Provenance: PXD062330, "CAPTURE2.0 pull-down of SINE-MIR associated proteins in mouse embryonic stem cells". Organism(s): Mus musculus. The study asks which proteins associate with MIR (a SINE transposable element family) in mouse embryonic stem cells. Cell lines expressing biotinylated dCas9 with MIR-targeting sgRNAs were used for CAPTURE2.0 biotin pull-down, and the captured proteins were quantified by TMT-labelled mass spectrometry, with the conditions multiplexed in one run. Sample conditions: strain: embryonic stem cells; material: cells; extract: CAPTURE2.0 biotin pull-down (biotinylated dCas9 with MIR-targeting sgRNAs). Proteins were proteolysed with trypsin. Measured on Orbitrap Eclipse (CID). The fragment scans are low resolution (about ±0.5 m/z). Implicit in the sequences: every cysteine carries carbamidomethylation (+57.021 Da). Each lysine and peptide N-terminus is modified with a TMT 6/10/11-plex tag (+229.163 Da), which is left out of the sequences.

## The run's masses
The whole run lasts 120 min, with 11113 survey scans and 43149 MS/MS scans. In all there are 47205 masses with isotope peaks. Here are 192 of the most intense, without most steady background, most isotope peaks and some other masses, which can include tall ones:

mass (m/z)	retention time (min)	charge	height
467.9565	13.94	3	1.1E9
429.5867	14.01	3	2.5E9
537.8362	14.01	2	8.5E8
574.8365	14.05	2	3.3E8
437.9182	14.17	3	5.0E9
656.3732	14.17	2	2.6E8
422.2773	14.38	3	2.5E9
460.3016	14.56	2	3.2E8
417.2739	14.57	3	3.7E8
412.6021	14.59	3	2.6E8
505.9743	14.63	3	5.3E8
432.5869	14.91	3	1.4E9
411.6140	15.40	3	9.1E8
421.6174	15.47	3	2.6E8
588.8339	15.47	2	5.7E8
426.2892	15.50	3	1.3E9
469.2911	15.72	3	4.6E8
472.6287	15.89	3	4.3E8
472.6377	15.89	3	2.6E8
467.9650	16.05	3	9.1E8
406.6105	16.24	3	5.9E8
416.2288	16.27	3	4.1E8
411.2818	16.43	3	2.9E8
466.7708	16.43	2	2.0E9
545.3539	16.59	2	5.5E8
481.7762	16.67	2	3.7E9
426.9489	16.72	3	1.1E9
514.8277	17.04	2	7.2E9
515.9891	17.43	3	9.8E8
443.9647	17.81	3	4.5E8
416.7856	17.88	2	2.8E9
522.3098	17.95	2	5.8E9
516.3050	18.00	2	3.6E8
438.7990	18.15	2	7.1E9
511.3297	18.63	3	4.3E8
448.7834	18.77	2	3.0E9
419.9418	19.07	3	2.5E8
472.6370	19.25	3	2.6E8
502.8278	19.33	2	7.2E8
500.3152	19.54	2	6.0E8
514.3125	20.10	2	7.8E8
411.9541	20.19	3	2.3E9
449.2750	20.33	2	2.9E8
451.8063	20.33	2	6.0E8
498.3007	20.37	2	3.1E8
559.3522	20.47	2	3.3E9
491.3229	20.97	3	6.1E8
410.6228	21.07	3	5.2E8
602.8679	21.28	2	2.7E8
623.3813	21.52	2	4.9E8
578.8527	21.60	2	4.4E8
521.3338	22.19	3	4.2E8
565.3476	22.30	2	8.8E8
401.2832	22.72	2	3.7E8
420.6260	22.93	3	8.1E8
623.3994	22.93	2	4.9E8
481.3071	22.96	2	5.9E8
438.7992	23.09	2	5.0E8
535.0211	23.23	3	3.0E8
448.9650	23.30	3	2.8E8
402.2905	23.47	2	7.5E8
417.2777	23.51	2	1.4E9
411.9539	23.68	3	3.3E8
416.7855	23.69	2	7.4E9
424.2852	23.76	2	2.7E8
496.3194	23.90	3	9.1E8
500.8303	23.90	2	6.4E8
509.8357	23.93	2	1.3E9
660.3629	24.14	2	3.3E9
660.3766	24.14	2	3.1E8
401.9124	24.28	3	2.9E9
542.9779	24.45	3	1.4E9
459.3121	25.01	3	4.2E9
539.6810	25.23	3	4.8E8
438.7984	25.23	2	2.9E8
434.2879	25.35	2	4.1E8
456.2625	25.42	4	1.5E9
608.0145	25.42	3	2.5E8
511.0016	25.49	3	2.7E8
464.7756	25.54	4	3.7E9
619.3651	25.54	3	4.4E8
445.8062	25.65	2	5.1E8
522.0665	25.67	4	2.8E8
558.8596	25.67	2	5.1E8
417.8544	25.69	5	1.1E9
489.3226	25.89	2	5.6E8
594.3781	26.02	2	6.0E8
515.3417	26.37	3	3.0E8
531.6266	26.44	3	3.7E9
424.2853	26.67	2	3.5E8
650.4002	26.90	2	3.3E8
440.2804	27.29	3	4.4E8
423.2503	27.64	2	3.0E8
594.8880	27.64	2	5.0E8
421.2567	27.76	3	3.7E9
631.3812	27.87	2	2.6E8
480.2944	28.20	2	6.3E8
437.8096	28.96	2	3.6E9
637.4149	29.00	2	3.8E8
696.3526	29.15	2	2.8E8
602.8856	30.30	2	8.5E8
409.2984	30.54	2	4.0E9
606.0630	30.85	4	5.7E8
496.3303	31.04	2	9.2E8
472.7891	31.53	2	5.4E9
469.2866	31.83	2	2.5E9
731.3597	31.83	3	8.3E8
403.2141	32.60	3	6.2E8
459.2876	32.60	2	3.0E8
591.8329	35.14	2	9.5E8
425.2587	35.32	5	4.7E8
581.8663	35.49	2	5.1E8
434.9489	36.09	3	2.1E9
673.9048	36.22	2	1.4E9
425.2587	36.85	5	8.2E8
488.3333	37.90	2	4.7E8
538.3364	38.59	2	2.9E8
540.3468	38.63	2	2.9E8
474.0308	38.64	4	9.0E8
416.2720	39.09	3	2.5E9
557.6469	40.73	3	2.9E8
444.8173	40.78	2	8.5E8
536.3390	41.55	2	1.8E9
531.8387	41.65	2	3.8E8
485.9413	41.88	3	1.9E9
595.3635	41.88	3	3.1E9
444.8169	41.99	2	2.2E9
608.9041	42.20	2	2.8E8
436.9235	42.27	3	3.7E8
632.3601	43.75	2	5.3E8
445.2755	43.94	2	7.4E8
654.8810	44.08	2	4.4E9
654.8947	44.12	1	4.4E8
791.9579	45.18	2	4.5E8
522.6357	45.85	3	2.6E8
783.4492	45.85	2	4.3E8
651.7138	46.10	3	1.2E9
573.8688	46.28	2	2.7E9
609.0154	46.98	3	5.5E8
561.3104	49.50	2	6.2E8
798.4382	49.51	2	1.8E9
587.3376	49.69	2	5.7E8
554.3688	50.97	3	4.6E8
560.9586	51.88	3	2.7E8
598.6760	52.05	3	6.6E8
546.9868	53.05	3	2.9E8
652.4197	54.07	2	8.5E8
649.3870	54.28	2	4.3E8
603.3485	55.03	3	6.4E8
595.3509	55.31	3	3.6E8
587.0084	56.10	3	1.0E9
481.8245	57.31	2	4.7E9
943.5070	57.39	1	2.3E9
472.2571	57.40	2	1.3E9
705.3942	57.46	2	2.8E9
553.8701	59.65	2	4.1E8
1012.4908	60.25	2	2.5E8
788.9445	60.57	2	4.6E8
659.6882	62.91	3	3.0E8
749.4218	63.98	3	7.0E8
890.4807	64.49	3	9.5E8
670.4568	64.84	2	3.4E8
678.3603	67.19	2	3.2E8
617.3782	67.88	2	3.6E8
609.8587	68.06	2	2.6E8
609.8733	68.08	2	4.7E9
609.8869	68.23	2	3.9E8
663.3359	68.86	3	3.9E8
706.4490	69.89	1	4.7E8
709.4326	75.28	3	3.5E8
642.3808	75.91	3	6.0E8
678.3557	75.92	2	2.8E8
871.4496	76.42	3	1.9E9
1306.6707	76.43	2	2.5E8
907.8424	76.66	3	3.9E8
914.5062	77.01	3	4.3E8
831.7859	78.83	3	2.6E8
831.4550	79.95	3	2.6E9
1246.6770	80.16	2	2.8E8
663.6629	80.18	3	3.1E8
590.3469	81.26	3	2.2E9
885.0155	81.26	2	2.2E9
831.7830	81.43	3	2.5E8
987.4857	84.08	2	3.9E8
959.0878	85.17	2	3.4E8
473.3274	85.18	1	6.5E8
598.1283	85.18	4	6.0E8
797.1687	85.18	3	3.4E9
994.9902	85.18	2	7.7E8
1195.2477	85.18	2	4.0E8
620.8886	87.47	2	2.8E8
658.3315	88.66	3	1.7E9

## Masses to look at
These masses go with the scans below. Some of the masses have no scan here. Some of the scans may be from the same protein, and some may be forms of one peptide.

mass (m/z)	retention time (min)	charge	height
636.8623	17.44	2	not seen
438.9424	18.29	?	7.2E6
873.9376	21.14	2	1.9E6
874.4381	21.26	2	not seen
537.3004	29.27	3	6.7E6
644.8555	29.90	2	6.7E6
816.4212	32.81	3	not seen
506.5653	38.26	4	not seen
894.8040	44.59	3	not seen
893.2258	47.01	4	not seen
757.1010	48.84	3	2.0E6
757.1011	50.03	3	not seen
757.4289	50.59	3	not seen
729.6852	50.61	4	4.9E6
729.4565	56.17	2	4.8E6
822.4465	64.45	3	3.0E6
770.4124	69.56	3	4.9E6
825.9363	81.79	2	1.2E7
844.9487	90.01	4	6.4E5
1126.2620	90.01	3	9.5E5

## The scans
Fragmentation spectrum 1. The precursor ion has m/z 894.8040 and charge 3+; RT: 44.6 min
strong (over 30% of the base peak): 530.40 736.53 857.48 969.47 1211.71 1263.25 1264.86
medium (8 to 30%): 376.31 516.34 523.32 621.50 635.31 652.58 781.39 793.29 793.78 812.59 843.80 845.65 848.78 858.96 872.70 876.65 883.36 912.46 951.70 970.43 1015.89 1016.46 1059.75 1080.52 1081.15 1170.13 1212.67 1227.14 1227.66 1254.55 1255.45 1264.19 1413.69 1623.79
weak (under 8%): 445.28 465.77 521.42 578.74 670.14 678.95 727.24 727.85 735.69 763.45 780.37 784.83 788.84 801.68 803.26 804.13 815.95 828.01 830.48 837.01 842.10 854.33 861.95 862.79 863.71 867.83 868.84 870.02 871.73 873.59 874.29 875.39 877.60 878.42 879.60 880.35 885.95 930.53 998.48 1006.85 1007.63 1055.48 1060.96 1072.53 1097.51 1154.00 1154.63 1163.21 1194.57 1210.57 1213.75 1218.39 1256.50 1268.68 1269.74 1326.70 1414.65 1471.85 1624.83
Match: NTQKEPISDNQGMEEFK 99%
Annotated peaks: y1 (376.31), y2 (523.32), y3 (652.58), y4 (781.39), y5 (912.46), y6 (969.47), y7 (1097.51), y8 (1211.71), y9 (1326.70), y10 (1413.69), y12 (1623.79), y12^2+ (812.59), y14^2+ (1055.48), y16^2+ (1170.13), b2 (445.28), b4 (930.53), b5 (1059.75), b5^2+ (530.40), b7 (1269.74), b8^2+ (678.95), b9 (1471.85), b9^2+ (736.53), b10^2+ (793.29), b11^2+ (857.48), b12^2+ (885.95), b13^2+ (951.70), b14^2+ (1016.46), y4-H2O (763.45), b7^2+ or y3-NH3 (635.31), b15^2+ or y7-NH3 (1080.52), y6 13C (970.43), y8 13C (1212.67), y10 13C (1414.65), y12 13C (1624.83)

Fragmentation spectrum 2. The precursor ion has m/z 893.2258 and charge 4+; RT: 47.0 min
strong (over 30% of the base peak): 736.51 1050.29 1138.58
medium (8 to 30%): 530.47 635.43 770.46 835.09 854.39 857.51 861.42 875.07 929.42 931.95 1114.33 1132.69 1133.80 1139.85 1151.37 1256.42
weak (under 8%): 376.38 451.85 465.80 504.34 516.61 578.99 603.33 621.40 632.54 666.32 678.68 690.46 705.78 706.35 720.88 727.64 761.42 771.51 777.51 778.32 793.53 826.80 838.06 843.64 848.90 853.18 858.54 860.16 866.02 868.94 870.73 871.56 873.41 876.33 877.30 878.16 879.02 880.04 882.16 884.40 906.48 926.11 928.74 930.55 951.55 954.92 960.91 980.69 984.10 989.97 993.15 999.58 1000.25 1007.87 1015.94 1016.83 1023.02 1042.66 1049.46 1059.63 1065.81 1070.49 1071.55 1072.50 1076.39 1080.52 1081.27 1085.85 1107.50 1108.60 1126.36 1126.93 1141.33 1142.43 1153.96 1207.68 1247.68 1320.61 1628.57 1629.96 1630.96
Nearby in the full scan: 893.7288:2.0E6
Against scan 1, this peptide measures about 887.48 Da heavier. The peaks in common include scan 1's b5, b5^2+, b9^2+, b11^2+, b13^2+ and y1. Shifted by that mass, divided by the ion's charge: scan 1's y12^2+ to 1256.42 (y18^2+ here).
Match: NTQKEPISDNQGMEEFKESSVQK 99%
Annotated peaks: y1 (376.38), y2 (504.34), y3 (603.33), y4 (690.46), y5 (777.51), y6 (906.48), y9^2+ (770.46), y10^2+ (835.09), y12^2+ (929.42), y13^2+ (993.15), y14^2+ (1050.29), y16^2+ (1151.37), y17^2+ (1207.68), y18^2+ (1256.42), b5 (1059.63), b5^2+ (530.47), b7^2+ (635.43), b9^2+ (736.51), b11^2+ (857.51), b13^2+ (951.55), b15^2+ (1080.52), b18^3+ (931.95), b6-H2O (1138.58), y5 13C (778.32)

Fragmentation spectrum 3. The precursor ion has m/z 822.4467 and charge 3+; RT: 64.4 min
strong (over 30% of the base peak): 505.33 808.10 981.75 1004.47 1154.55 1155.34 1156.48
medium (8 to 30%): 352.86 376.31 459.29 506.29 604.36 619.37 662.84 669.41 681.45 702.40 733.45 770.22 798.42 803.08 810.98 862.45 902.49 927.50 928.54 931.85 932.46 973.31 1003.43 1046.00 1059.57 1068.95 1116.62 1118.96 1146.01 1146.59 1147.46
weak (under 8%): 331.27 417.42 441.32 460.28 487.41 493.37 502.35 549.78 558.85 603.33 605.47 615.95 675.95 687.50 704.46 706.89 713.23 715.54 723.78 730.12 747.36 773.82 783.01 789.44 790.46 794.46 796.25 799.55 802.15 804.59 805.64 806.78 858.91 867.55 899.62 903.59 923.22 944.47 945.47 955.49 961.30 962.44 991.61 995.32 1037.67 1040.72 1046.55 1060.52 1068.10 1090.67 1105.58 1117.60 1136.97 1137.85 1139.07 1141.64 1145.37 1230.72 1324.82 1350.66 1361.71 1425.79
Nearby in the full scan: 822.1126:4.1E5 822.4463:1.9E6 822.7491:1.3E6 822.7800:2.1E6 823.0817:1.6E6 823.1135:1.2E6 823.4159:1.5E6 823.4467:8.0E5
Match: TQPLEELTSFQEETAKR 99%
Annotated peaks: y3 (603.33), y4 (704.46), y4^2+ (352.86), y6 (962.44), y7 (1090.67), y8^2+ (619.37), y9 (1324.82), y9^2+ (662.84), y10 (1425.79), y11^2+ (770.22), y14^2+ (955.49), y15^2+ (1004.47), y16^2+ (1068.10), b1 (331.27), b2 (459.29), b4 (669.41), b5 (798.42), b6 (927.50), b7 (1040.72), b8 (1141.64), b14^2+ (931.85), b16^2+ (1146.59), b2-H2O (441.32), b12-H2O^2+ (808.10), b2 13C (460.28), b5 13C (799.55), b6 13C (928.54)

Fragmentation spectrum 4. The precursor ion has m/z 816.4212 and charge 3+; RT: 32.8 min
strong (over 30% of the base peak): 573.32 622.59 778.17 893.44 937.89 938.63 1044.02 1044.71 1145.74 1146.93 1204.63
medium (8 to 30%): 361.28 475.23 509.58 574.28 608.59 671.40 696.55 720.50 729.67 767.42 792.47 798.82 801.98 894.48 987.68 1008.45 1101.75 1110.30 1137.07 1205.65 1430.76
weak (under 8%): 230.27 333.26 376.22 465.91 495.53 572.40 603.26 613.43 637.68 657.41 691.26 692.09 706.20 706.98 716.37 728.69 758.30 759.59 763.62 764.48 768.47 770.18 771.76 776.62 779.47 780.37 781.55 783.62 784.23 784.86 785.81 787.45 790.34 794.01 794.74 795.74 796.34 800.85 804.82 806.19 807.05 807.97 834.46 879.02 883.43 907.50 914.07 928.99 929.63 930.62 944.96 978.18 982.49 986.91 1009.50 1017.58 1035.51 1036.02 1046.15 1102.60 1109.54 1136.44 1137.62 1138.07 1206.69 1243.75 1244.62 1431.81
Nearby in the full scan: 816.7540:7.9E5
Match: MPDKSPEPVDTTSETQAR 99%
Annotated peaks: y4 (475.23), y7 (792.47), y8 (893.44), y9 (1008.45), y11 (1204.63), y13 (1430.76), y14^2+ (759.59), y15^2+ (937.89), y17^2+ (1044.02), y17^3+ (696.55), b1 (361.28), b3 (573.32), b5 (1017.58), b5^2+ (509.58), b7 (1243.75), b7^2+ (622.59), b9^2+ (720.50), b10^2+ (778.17), b12^2+ (879.02), b16^2+ (1101.75), b17^2+ (1137.07), a1 (333.26), b3 13C (574.28), y8 13C (894.48), y9 13C (1009.50), y11 13C (1205.65), b7 13C (1244.62), y13 13C (1431.81)

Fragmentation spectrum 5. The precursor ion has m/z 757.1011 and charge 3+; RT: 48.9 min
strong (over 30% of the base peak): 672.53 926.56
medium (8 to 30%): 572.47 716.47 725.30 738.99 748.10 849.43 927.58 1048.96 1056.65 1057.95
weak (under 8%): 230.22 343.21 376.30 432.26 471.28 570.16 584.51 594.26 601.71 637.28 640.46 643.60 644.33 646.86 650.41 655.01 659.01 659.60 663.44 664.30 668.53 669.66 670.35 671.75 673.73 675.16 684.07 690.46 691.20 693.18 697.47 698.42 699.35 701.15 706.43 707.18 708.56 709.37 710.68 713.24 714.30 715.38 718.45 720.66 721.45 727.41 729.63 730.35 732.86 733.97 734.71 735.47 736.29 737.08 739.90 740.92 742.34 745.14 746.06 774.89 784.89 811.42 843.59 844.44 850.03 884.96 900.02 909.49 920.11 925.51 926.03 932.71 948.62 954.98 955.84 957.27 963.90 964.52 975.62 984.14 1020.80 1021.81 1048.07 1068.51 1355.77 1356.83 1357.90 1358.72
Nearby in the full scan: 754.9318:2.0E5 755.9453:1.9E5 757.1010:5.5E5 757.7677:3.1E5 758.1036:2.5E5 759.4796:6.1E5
Match: IQLINDGVKEEPTAQR 99%
Annotated peaks: y5 (572.47), y10^2+ (672.53), y13^2+ (843.59), b1 (343.21), b3 (584.51), b4 (697.47), b5 (811.42), b6 (926.56), b11^2+ (849.43), b13^2+ (948.62), b14^2+ (984.14), b6 13C (927.58)

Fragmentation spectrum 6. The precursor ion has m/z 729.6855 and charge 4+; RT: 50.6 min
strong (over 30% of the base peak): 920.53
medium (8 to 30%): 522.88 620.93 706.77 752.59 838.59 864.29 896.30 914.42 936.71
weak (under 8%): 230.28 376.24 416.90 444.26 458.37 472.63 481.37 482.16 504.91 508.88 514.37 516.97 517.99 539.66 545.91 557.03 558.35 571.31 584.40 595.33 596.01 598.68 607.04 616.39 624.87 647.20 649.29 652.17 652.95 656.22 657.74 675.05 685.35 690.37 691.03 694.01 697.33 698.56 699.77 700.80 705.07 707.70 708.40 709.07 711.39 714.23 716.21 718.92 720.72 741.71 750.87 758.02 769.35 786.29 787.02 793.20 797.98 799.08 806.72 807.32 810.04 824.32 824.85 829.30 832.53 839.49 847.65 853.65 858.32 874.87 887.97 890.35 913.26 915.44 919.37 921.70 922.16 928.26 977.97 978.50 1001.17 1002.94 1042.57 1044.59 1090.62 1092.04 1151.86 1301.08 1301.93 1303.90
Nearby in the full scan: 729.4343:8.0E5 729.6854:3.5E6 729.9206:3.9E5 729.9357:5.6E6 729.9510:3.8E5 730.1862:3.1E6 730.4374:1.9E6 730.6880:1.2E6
Match: NTLKEPVGDSINVEEVKK 99%
Annotated peaks: y1 (376.24), y3 (832.53), y7 (1303.90), y9^2+ (752.59), y10^2+ (810.04), y11^2+ (838.59), y12^2+ (887.97), y13^2+ (936.71), b5 (1044.59), b5^2+ (522.88), b7^2+ (620.93), b9^2+ (706.77), b12^2+ (864.29), b15^2+ (1042.57)

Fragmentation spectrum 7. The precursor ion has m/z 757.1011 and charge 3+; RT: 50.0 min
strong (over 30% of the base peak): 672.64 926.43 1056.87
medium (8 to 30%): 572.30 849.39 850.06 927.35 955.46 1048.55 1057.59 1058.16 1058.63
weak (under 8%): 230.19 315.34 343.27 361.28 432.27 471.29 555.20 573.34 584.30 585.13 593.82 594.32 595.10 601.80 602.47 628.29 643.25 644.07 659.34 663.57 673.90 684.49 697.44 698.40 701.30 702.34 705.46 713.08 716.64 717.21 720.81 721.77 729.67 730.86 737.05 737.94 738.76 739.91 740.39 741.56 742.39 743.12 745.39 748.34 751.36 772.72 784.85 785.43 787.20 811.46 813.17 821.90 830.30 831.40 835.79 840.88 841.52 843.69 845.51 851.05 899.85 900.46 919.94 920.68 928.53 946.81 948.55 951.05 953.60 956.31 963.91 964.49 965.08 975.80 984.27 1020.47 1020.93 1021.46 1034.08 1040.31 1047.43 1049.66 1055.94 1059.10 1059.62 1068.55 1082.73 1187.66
The same precursor as scan 5. The peaks in common include scan 5's b4, b5, b6, b11^2+, b13^2+, b14^2+, y5 and y10^2+.
Match: IQLINDGVKEEPTAQR 99%
Annotated peaks: y5 (572.30), y6 (701.30), y8 (1187.66), y10^2+ (672.64), b1 (343.27), b2 (471.29), b3 (584.30), b4 (697.44), b5 (811.46), b6 (926.43), b11^2+ (849.39), b13^2+ (948.55), b14^2+ (984.27), b15^2+ (1048.55), y5 13C (573.34), b3 13C (585.13), b4 13C (698.40), y6 13C (702.34), b6 13C (927.35)

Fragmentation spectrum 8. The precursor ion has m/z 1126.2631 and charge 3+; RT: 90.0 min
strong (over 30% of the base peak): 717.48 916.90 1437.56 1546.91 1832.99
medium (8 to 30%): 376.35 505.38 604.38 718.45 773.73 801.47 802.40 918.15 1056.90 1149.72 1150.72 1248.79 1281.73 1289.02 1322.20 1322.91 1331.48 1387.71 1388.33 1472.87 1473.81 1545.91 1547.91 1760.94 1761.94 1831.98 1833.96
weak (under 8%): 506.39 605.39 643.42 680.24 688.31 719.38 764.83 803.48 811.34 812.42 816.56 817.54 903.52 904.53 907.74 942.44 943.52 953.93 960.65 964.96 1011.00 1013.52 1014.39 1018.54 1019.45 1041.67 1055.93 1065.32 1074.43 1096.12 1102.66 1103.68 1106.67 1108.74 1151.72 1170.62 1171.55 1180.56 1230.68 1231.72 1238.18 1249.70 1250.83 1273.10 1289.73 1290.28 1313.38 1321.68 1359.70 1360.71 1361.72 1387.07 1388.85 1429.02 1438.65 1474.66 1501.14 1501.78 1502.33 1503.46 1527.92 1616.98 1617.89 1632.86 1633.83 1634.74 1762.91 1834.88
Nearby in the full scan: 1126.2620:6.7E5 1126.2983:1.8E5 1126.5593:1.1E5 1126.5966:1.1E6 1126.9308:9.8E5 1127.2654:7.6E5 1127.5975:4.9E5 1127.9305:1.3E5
Match: TLEDLPGFQELCQAPSLVMDSVIVEK 99%
Annotated peaks: y1 (376.35), y2 (505.38), y3 (604.38), y4 (717.48), y5 (816.56), y6 (903.52), y8 (1149.72), y9 (1248.79), y12 (1545.91), y12^2+ (773.73), y13 (1616.98), y21^2+ (1289.02), b5 (801.47), b8 (1102.66), b9 (1230.68), b10 (1359.70), b11 (1472.87), b12 (1632.86), b13 (1760.94), b14 (1831.98), b14^2+ (916.90), y12-H2O (1527.92), y2 13C (506.39), y3 13C (605.39), y4 13C (718.45), b5 13C (802.40), y5 13C (817.54), y6 13C (904.53), y8 13C (1150.72), y9 13C (1249.70), b11 13C (1473.81), y12 13C (1546.91), y13 13C (1617.89)

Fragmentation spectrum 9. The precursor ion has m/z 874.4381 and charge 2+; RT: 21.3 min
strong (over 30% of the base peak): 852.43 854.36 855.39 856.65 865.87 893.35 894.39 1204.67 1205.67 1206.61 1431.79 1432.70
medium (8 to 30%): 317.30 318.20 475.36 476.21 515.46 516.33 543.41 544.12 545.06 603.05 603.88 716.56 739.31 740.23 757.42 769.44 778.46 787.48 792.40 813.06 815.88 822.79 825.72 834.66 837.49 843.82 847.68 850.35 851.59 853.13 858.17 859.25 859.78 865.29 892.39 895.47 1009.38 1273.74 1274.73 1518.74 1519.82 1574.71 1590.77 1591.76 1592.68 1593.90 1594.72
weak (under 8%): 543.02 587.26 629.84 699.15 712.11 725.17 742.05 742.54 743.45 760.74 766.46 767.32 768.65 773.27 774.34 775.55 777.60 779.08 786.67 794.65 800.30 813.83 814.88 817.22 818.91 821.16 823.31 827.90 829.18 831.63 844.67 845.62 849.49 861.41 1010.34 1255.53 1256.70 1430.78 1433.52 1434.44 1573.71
Match: SPEPVDTTSETQAR selected as M+1 95%; SPEPVDTTSETQ[Deamidated]AR 5%
The extra dalton could be deamidation or an isotope peak.
Annotated peaks, taking the likeliest candidate: y4 (475.36), y7 (792.40), y8 (893.35), y11 (1204.67), y11^2+ (603.05), y13 (1430.78), b1 (317.30), b3 (543.41), b6 (854.36), y5-NH3 (587.26), a3 (515.46), p-H2O^2+ (865.29), p-NH3^2+ (865.87)

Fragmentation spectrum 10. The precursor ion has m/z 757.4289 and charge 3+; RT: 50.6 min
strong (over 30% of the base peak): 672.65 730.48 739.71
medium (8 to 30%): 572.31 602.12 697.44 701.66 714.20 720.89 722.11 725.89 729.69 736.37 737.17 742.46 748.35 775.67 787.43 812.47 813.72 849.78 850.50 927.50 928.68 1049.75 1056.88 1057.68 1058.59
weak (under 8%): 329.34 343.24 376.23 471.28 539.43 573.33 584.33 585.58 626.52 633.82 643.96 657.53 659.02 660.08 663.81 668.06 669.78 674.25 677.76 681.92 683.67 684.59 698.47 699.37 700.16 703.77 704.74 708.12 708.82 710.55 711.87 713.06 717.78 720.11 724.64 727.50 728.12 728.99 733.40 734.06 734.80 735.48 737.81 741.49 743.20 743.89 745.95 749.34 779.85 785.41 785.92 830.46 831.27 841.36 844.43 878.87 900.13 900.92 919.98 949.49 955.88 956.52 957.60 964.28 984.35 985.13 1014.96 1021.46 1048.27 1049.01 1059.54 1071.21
Compared with scan 5, this peptide measures about 0.98 Da heavier. The peaks in common include scan 5's b1, b3, b4, b11^2+, y5 and y10^2+.
Match: IQLIN[Deamidated]DGVKEEPTAQR 99%
Annotated peaks: y5 (572.31), y7 (830.46), y10^2+ (672.65), y11^2+ (729.69), y12^2+ (787.43), b1 (343.24), b2 (471.28), b3 (584.33), b4 (697.44), b5 (812.47), b6 (927.50), b11^2+ (849.78), b9^2+ or y11-H2O^2+ (720.89), y5 13C (573.33), b4 13C (698.47)

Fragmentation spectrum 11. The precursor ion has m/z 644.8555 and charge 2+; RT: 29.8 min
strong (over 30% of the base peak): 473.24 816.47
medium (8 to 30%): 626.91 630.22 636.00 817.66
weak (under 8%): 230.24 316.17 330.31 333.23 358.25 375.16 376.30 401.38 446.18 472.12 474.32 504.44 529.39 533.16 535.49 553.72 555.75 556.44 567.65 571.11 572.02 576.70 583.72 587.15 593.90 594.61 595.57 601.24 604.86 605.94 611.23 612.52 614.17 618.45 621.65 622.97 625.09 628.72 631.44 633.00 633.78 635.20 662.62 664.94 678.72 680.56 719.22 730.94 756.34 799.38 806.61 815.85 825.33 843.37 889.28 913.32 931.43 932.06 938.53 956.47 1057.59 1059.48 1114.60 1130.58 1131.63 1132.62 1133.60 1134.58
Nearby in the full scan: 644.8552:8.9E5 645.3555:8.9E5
Match: QDPSVSLTGR 99%
Annotated peaks: y5 (533.16), y8 (816.47), y9 (931.43), b1 (358.25), b2 (473.24), b5 (756.34), b6 (843.37), b7 (956.47), b8 (1057.59), b9 (1114.60), p-H2O^2+ (636.00), b2 13C (474.32), y8 13C (817.66)

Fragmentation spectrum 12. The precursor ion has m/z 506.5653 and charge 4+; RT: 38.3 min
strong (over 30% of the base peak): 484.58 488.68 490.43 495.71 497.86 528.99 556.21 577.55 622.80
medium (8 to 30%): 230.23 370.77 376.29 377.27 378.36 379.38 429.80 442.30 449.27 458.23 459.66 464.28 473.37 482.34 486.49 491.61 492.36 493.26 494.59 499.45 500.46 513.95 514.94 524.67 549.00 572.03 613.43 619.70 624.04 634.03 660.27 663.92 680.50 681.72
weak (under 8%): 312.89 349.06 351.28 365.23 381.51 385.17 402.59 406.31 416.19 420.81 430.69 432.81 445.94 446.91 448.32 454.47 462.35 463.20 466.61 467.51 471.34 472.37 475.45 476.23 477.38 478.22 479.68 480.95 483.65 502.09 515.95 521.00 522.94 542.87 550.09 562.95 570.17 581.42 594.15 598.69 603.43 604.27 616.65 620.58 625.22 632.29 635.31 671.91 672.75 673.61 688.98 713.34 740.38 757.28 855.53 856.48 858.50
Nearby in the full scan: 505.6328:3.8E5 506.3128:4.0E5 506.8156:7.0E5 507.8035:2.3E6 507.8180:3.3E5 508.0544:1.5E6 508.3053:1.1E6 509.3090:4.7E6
Match: RLVVTEEPIPQRK 99%
Annotated peaks: y1 (376.29), y3 (660.27), y4^2+ (379.38), y6^2+ (484.58), y7^2+ (549.00), y8^2+ (613.43), y9^2+ (663.92), b2 (499.45), b6^2+ (464.28), b7^2+ (528.99), b8^2+ (577.55), b9^2+ (634.03), b2-NH3 (482.34), b4-NH3 (680.50)

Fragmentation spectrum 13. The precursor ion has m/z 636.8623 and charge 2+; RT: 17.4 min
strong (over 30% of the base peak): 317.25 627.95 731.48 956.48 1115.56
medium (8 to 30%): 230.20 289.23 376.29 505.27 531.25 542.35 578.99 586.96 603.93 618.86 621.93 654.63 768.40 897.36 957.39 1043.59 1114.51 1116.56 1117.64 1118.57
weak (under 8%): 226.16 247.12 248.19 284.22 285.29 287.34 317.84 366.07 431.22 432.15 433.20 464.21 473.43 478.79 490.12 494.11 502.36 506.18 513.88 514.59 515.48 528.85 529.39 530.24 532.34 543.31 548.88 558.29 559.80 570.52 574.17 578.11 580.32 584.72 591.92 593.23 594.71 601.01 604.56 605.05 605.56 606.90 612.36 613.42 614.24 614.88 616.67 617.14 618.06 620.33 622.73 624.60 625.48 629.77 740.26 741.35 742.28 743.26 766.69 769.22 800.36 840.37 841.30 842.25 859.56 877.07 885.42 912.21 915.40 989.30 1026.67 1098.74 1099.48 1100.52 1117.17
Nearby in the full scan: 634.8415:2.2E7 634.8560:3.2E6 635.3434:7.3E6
Match: SPQPEEK 85%
Annotated peaks: y1 (376.29), y2 (505.27), y4 (731.48), y5 (859.56), y6 (956.48), b1 (317.25), b3 (542.35), b5 (768.40), b6 (897.36), a1 (289.23), p-H2O^2+ (627.95), y2 13C (506.18), b3 13C (543.31), b5 13C (769.22), y6 13C (957.39)

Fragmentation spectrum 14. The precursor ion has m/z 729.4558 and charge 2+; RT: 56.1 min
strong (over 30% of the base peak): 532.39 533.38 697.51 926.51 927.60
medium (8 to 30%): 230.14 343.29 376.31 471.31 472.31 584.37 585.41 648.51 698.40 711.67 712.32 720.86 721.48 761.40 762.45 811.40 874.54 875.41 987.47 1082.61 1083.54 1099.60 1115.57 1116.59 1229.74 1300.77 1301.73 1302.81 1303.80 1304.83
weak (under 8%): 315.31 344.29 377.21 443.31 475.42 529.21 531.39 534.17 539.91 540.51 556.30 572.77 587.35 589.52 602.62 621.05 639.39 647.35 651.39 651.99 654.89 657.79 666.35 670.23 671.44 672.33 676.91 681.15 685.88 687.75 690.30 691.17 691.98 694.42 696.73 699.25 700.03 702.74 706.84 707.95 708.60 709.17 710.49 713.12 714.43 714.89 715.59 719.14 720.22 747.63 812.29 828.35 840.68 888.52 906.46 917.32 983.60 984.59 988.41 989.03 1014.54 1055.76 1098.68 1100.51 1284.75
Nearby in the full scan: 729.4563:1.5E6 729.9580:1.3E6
Compared with scan 5, this peptide measures about 811.38 Da lighter. Recurring here: that scan's b1, b3, b4, b5 and b6.
Match: IQLINDGVK 99%
Annotated peaks: y1 (376.31), y2 (475.42), y3 (532.39), y4 (647.35), y5 (761.40), y6 (874.54), y7 (987.47), y8 (1115.57), b1 (343.29), b2 (471.31), b3 (584.37), b4 (697.51), b5 (811.40), b6 (926.51), b7 (983.60), b8 (1082.61), y8-NH3 (1098.68), a1 (315.31), a2 (443.31), y1 13C (377.21), y3 13C (533.38), b4 13C (698.40), b5 13C (812.29), b7 13C (984.59), y7 13C (988.41)

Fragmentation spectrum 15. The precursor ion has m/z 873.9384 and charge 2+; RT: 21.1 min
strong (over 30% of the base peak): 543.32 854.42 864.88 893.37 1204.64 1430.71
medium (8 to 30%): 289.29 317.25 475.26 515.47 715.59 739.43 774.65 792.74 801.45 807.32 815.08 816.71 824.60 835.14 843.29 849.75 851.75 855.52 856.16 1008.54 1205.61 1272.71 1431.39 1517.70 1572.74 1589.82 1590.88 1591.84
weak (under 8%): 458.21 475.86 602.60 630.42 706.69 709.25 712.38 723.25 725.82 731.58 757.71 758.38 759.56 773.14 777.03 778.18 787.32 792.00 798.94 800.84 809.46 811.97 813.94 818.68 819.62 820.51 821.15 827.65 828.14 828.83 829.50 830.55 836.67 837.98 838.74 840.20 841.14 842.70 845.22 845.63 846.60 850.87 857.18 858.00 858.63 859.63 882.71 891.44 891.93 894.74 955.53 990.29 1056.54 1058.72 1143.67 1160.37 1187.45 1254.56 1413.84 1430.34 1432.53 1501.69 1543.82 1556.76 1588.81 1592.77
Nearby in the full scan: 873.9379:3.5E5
Relative to scan 4, this peptide measures about 700.38 Da lighter. The peaks in common include that scan's y4, y8, y9, y11 and y13. Moved by the same mass: scan 4's b5 to 317.25 (b1 here), b7 to 543.32 (b3 here).
Match: SPEPVDTTSETQAR 99%
Annotated peaks: y4 (475.26), y8 (893.37), y9 (1008.54), y11 (1204.64), y13 (1430.71), b1 (317.25), b3 (543.32), b5 (739.43), b6 (854.42), b7 (955.53), b8 (1056.54), b9 (1143.67), b10 (1272.71), b12 (1501.69), b13 (1572.74), y4-NH3 (458.21), b10-H2O (1254.56), a1 (289.29), a3 (515.47), p-H2O^2+ (864.88), b6 13C (855.52), y11 13C (1205.61)

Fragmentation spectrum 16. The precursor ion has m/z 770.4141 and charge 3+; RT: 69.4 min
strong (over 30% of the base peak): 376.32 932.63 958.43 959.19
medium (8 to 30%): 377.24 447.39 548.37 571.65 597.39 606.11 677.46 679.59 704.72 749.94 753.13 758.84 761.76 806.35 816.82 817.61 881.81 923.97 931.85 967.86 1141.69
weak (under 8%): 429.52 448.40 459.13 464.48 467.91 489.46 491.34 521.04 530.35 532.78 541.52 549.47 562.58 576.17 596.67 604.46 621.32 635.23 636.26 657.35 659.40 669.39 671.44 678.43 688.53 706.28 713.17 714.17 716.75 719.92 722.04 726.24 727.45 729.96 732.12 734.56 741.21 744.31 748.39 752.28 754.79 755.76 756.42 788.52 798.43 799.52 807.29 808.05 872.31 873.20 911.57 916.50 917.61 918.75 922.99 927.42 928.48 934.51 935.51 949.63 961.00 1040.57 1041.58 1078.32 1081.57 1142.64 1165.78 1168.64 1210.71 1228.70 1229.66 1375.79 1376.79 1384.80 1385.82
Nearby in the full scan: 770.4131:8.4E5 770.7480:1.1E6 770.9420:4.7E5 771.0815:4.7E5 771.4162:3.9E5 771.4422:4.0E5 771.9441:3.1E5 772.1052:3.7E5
Against scan 3, the neutral mass is about 156.10 Da lighter. Shared peaks include that scan's b4, b5, b7, b8 and b14^2+. Shifted by that mass: that scan's y3 to 447.39 (y2 here), y4 to 548.37 (y3 here), y6 to 806.35 (y5 here), y7 to 934.51 (y6 here), y9 to 1168.64 (y8 here).
Match: TQPLEELTSFQEETAK 99%
Annotated peaks: y1 (376.32), y2 (447.39), y3 (548.37), y4 (677.46), y5 (806.35), y6 (934.51), y7 (1081.57), y8 (1168.64), y11^2+ (756.42), b4 (669.39), b5 (798.43), b7 (1040.57), b8 (1141.69), b8^2+ (571.65), b9 (1228.70), b10 (1375.79), b12^2+ (816.82), b13^2+ (881.81), b14^2+ (931.85), b15^2+ (967.86), y3-H2O (530.35), y4-H2O (659.40), y5-H2O (788.52), y6-H2O (916.50), b9-H2O (1210.71), b9-H2O^2+ (606.11), b10-H2O^2+ (679.59), b15-H2O^2+ (958.43), y1 13C (377.24), y2 13C (448.40), y3 13C (549.47), y4 13C (678.43), b5 13C (799.52), y5 13C (807.29), y6 13C (935.51), b7 13C (1041.58), b8 13C (1142.64), b9 13C (1229.66), b10 13C (1376.79)

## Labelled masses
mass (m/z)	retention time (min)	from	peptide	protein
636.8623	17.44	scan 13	SPQPEEK	Mki67
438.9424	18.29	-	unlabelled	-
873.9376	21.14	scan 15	SPEPVDTTSETQAR	Mki67
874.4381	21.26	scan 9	SPEPVDTTSETQAR selected as M+1	Mki67
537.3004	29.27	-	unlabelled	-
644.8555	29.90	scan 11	QDPSVSLTGR	Mki67
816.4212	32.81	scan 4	MPDKSPEPVDTTSETQAR	Mki67
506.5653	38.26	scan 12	RLVVTEEPIPQRK	Mki67
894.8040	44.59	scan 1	NTQKEPISDNQGMEEFK	Mki67
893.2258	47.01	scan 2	NTQKEPISDNQGMEEFKESSVQK	Mki67
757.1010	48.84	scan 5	IQLINDGVKEEPTAQR	Mki67
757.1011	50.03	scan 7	IQLINDGVKEEPTAQR	Mki67
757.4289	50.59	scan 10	IQLIN[Deamidated]DGVKEEPTAQR	Mki67
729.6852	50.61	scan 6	NTLKEPVGDSINVEEVKK	Mki67
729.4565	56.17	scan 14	IQLINDGVK	Mki67
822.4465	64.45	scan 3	TQPLEELTSFQEETAKR	Mki67
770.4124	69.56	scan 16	TQPLEELTSFQEETAK	Mki67
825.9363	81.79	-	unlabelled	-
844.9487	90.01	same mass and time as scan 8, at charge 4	TLEDLPGFQELCQAPSLVMDSVIVEK	Mki67
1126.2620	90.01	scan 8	TLEDLPGFQELCQAPSLVMDSVIVEK	Mki67

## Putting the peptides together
- Scans 1, 2, 3, 4, 5, 6, 7, 8, 9, 10, 11, 12, 13, 14, 15 and 16: 13 peptides of Proliferation marker protein Ki-67 (Mki67, E9PVX6). These scans cover residues 2512-2537, 2541-2558, 2563-2575, 2585-2617, 2628-2644, 2649-2655, 2667-2682 and 2691-2708 of its 3177 residues.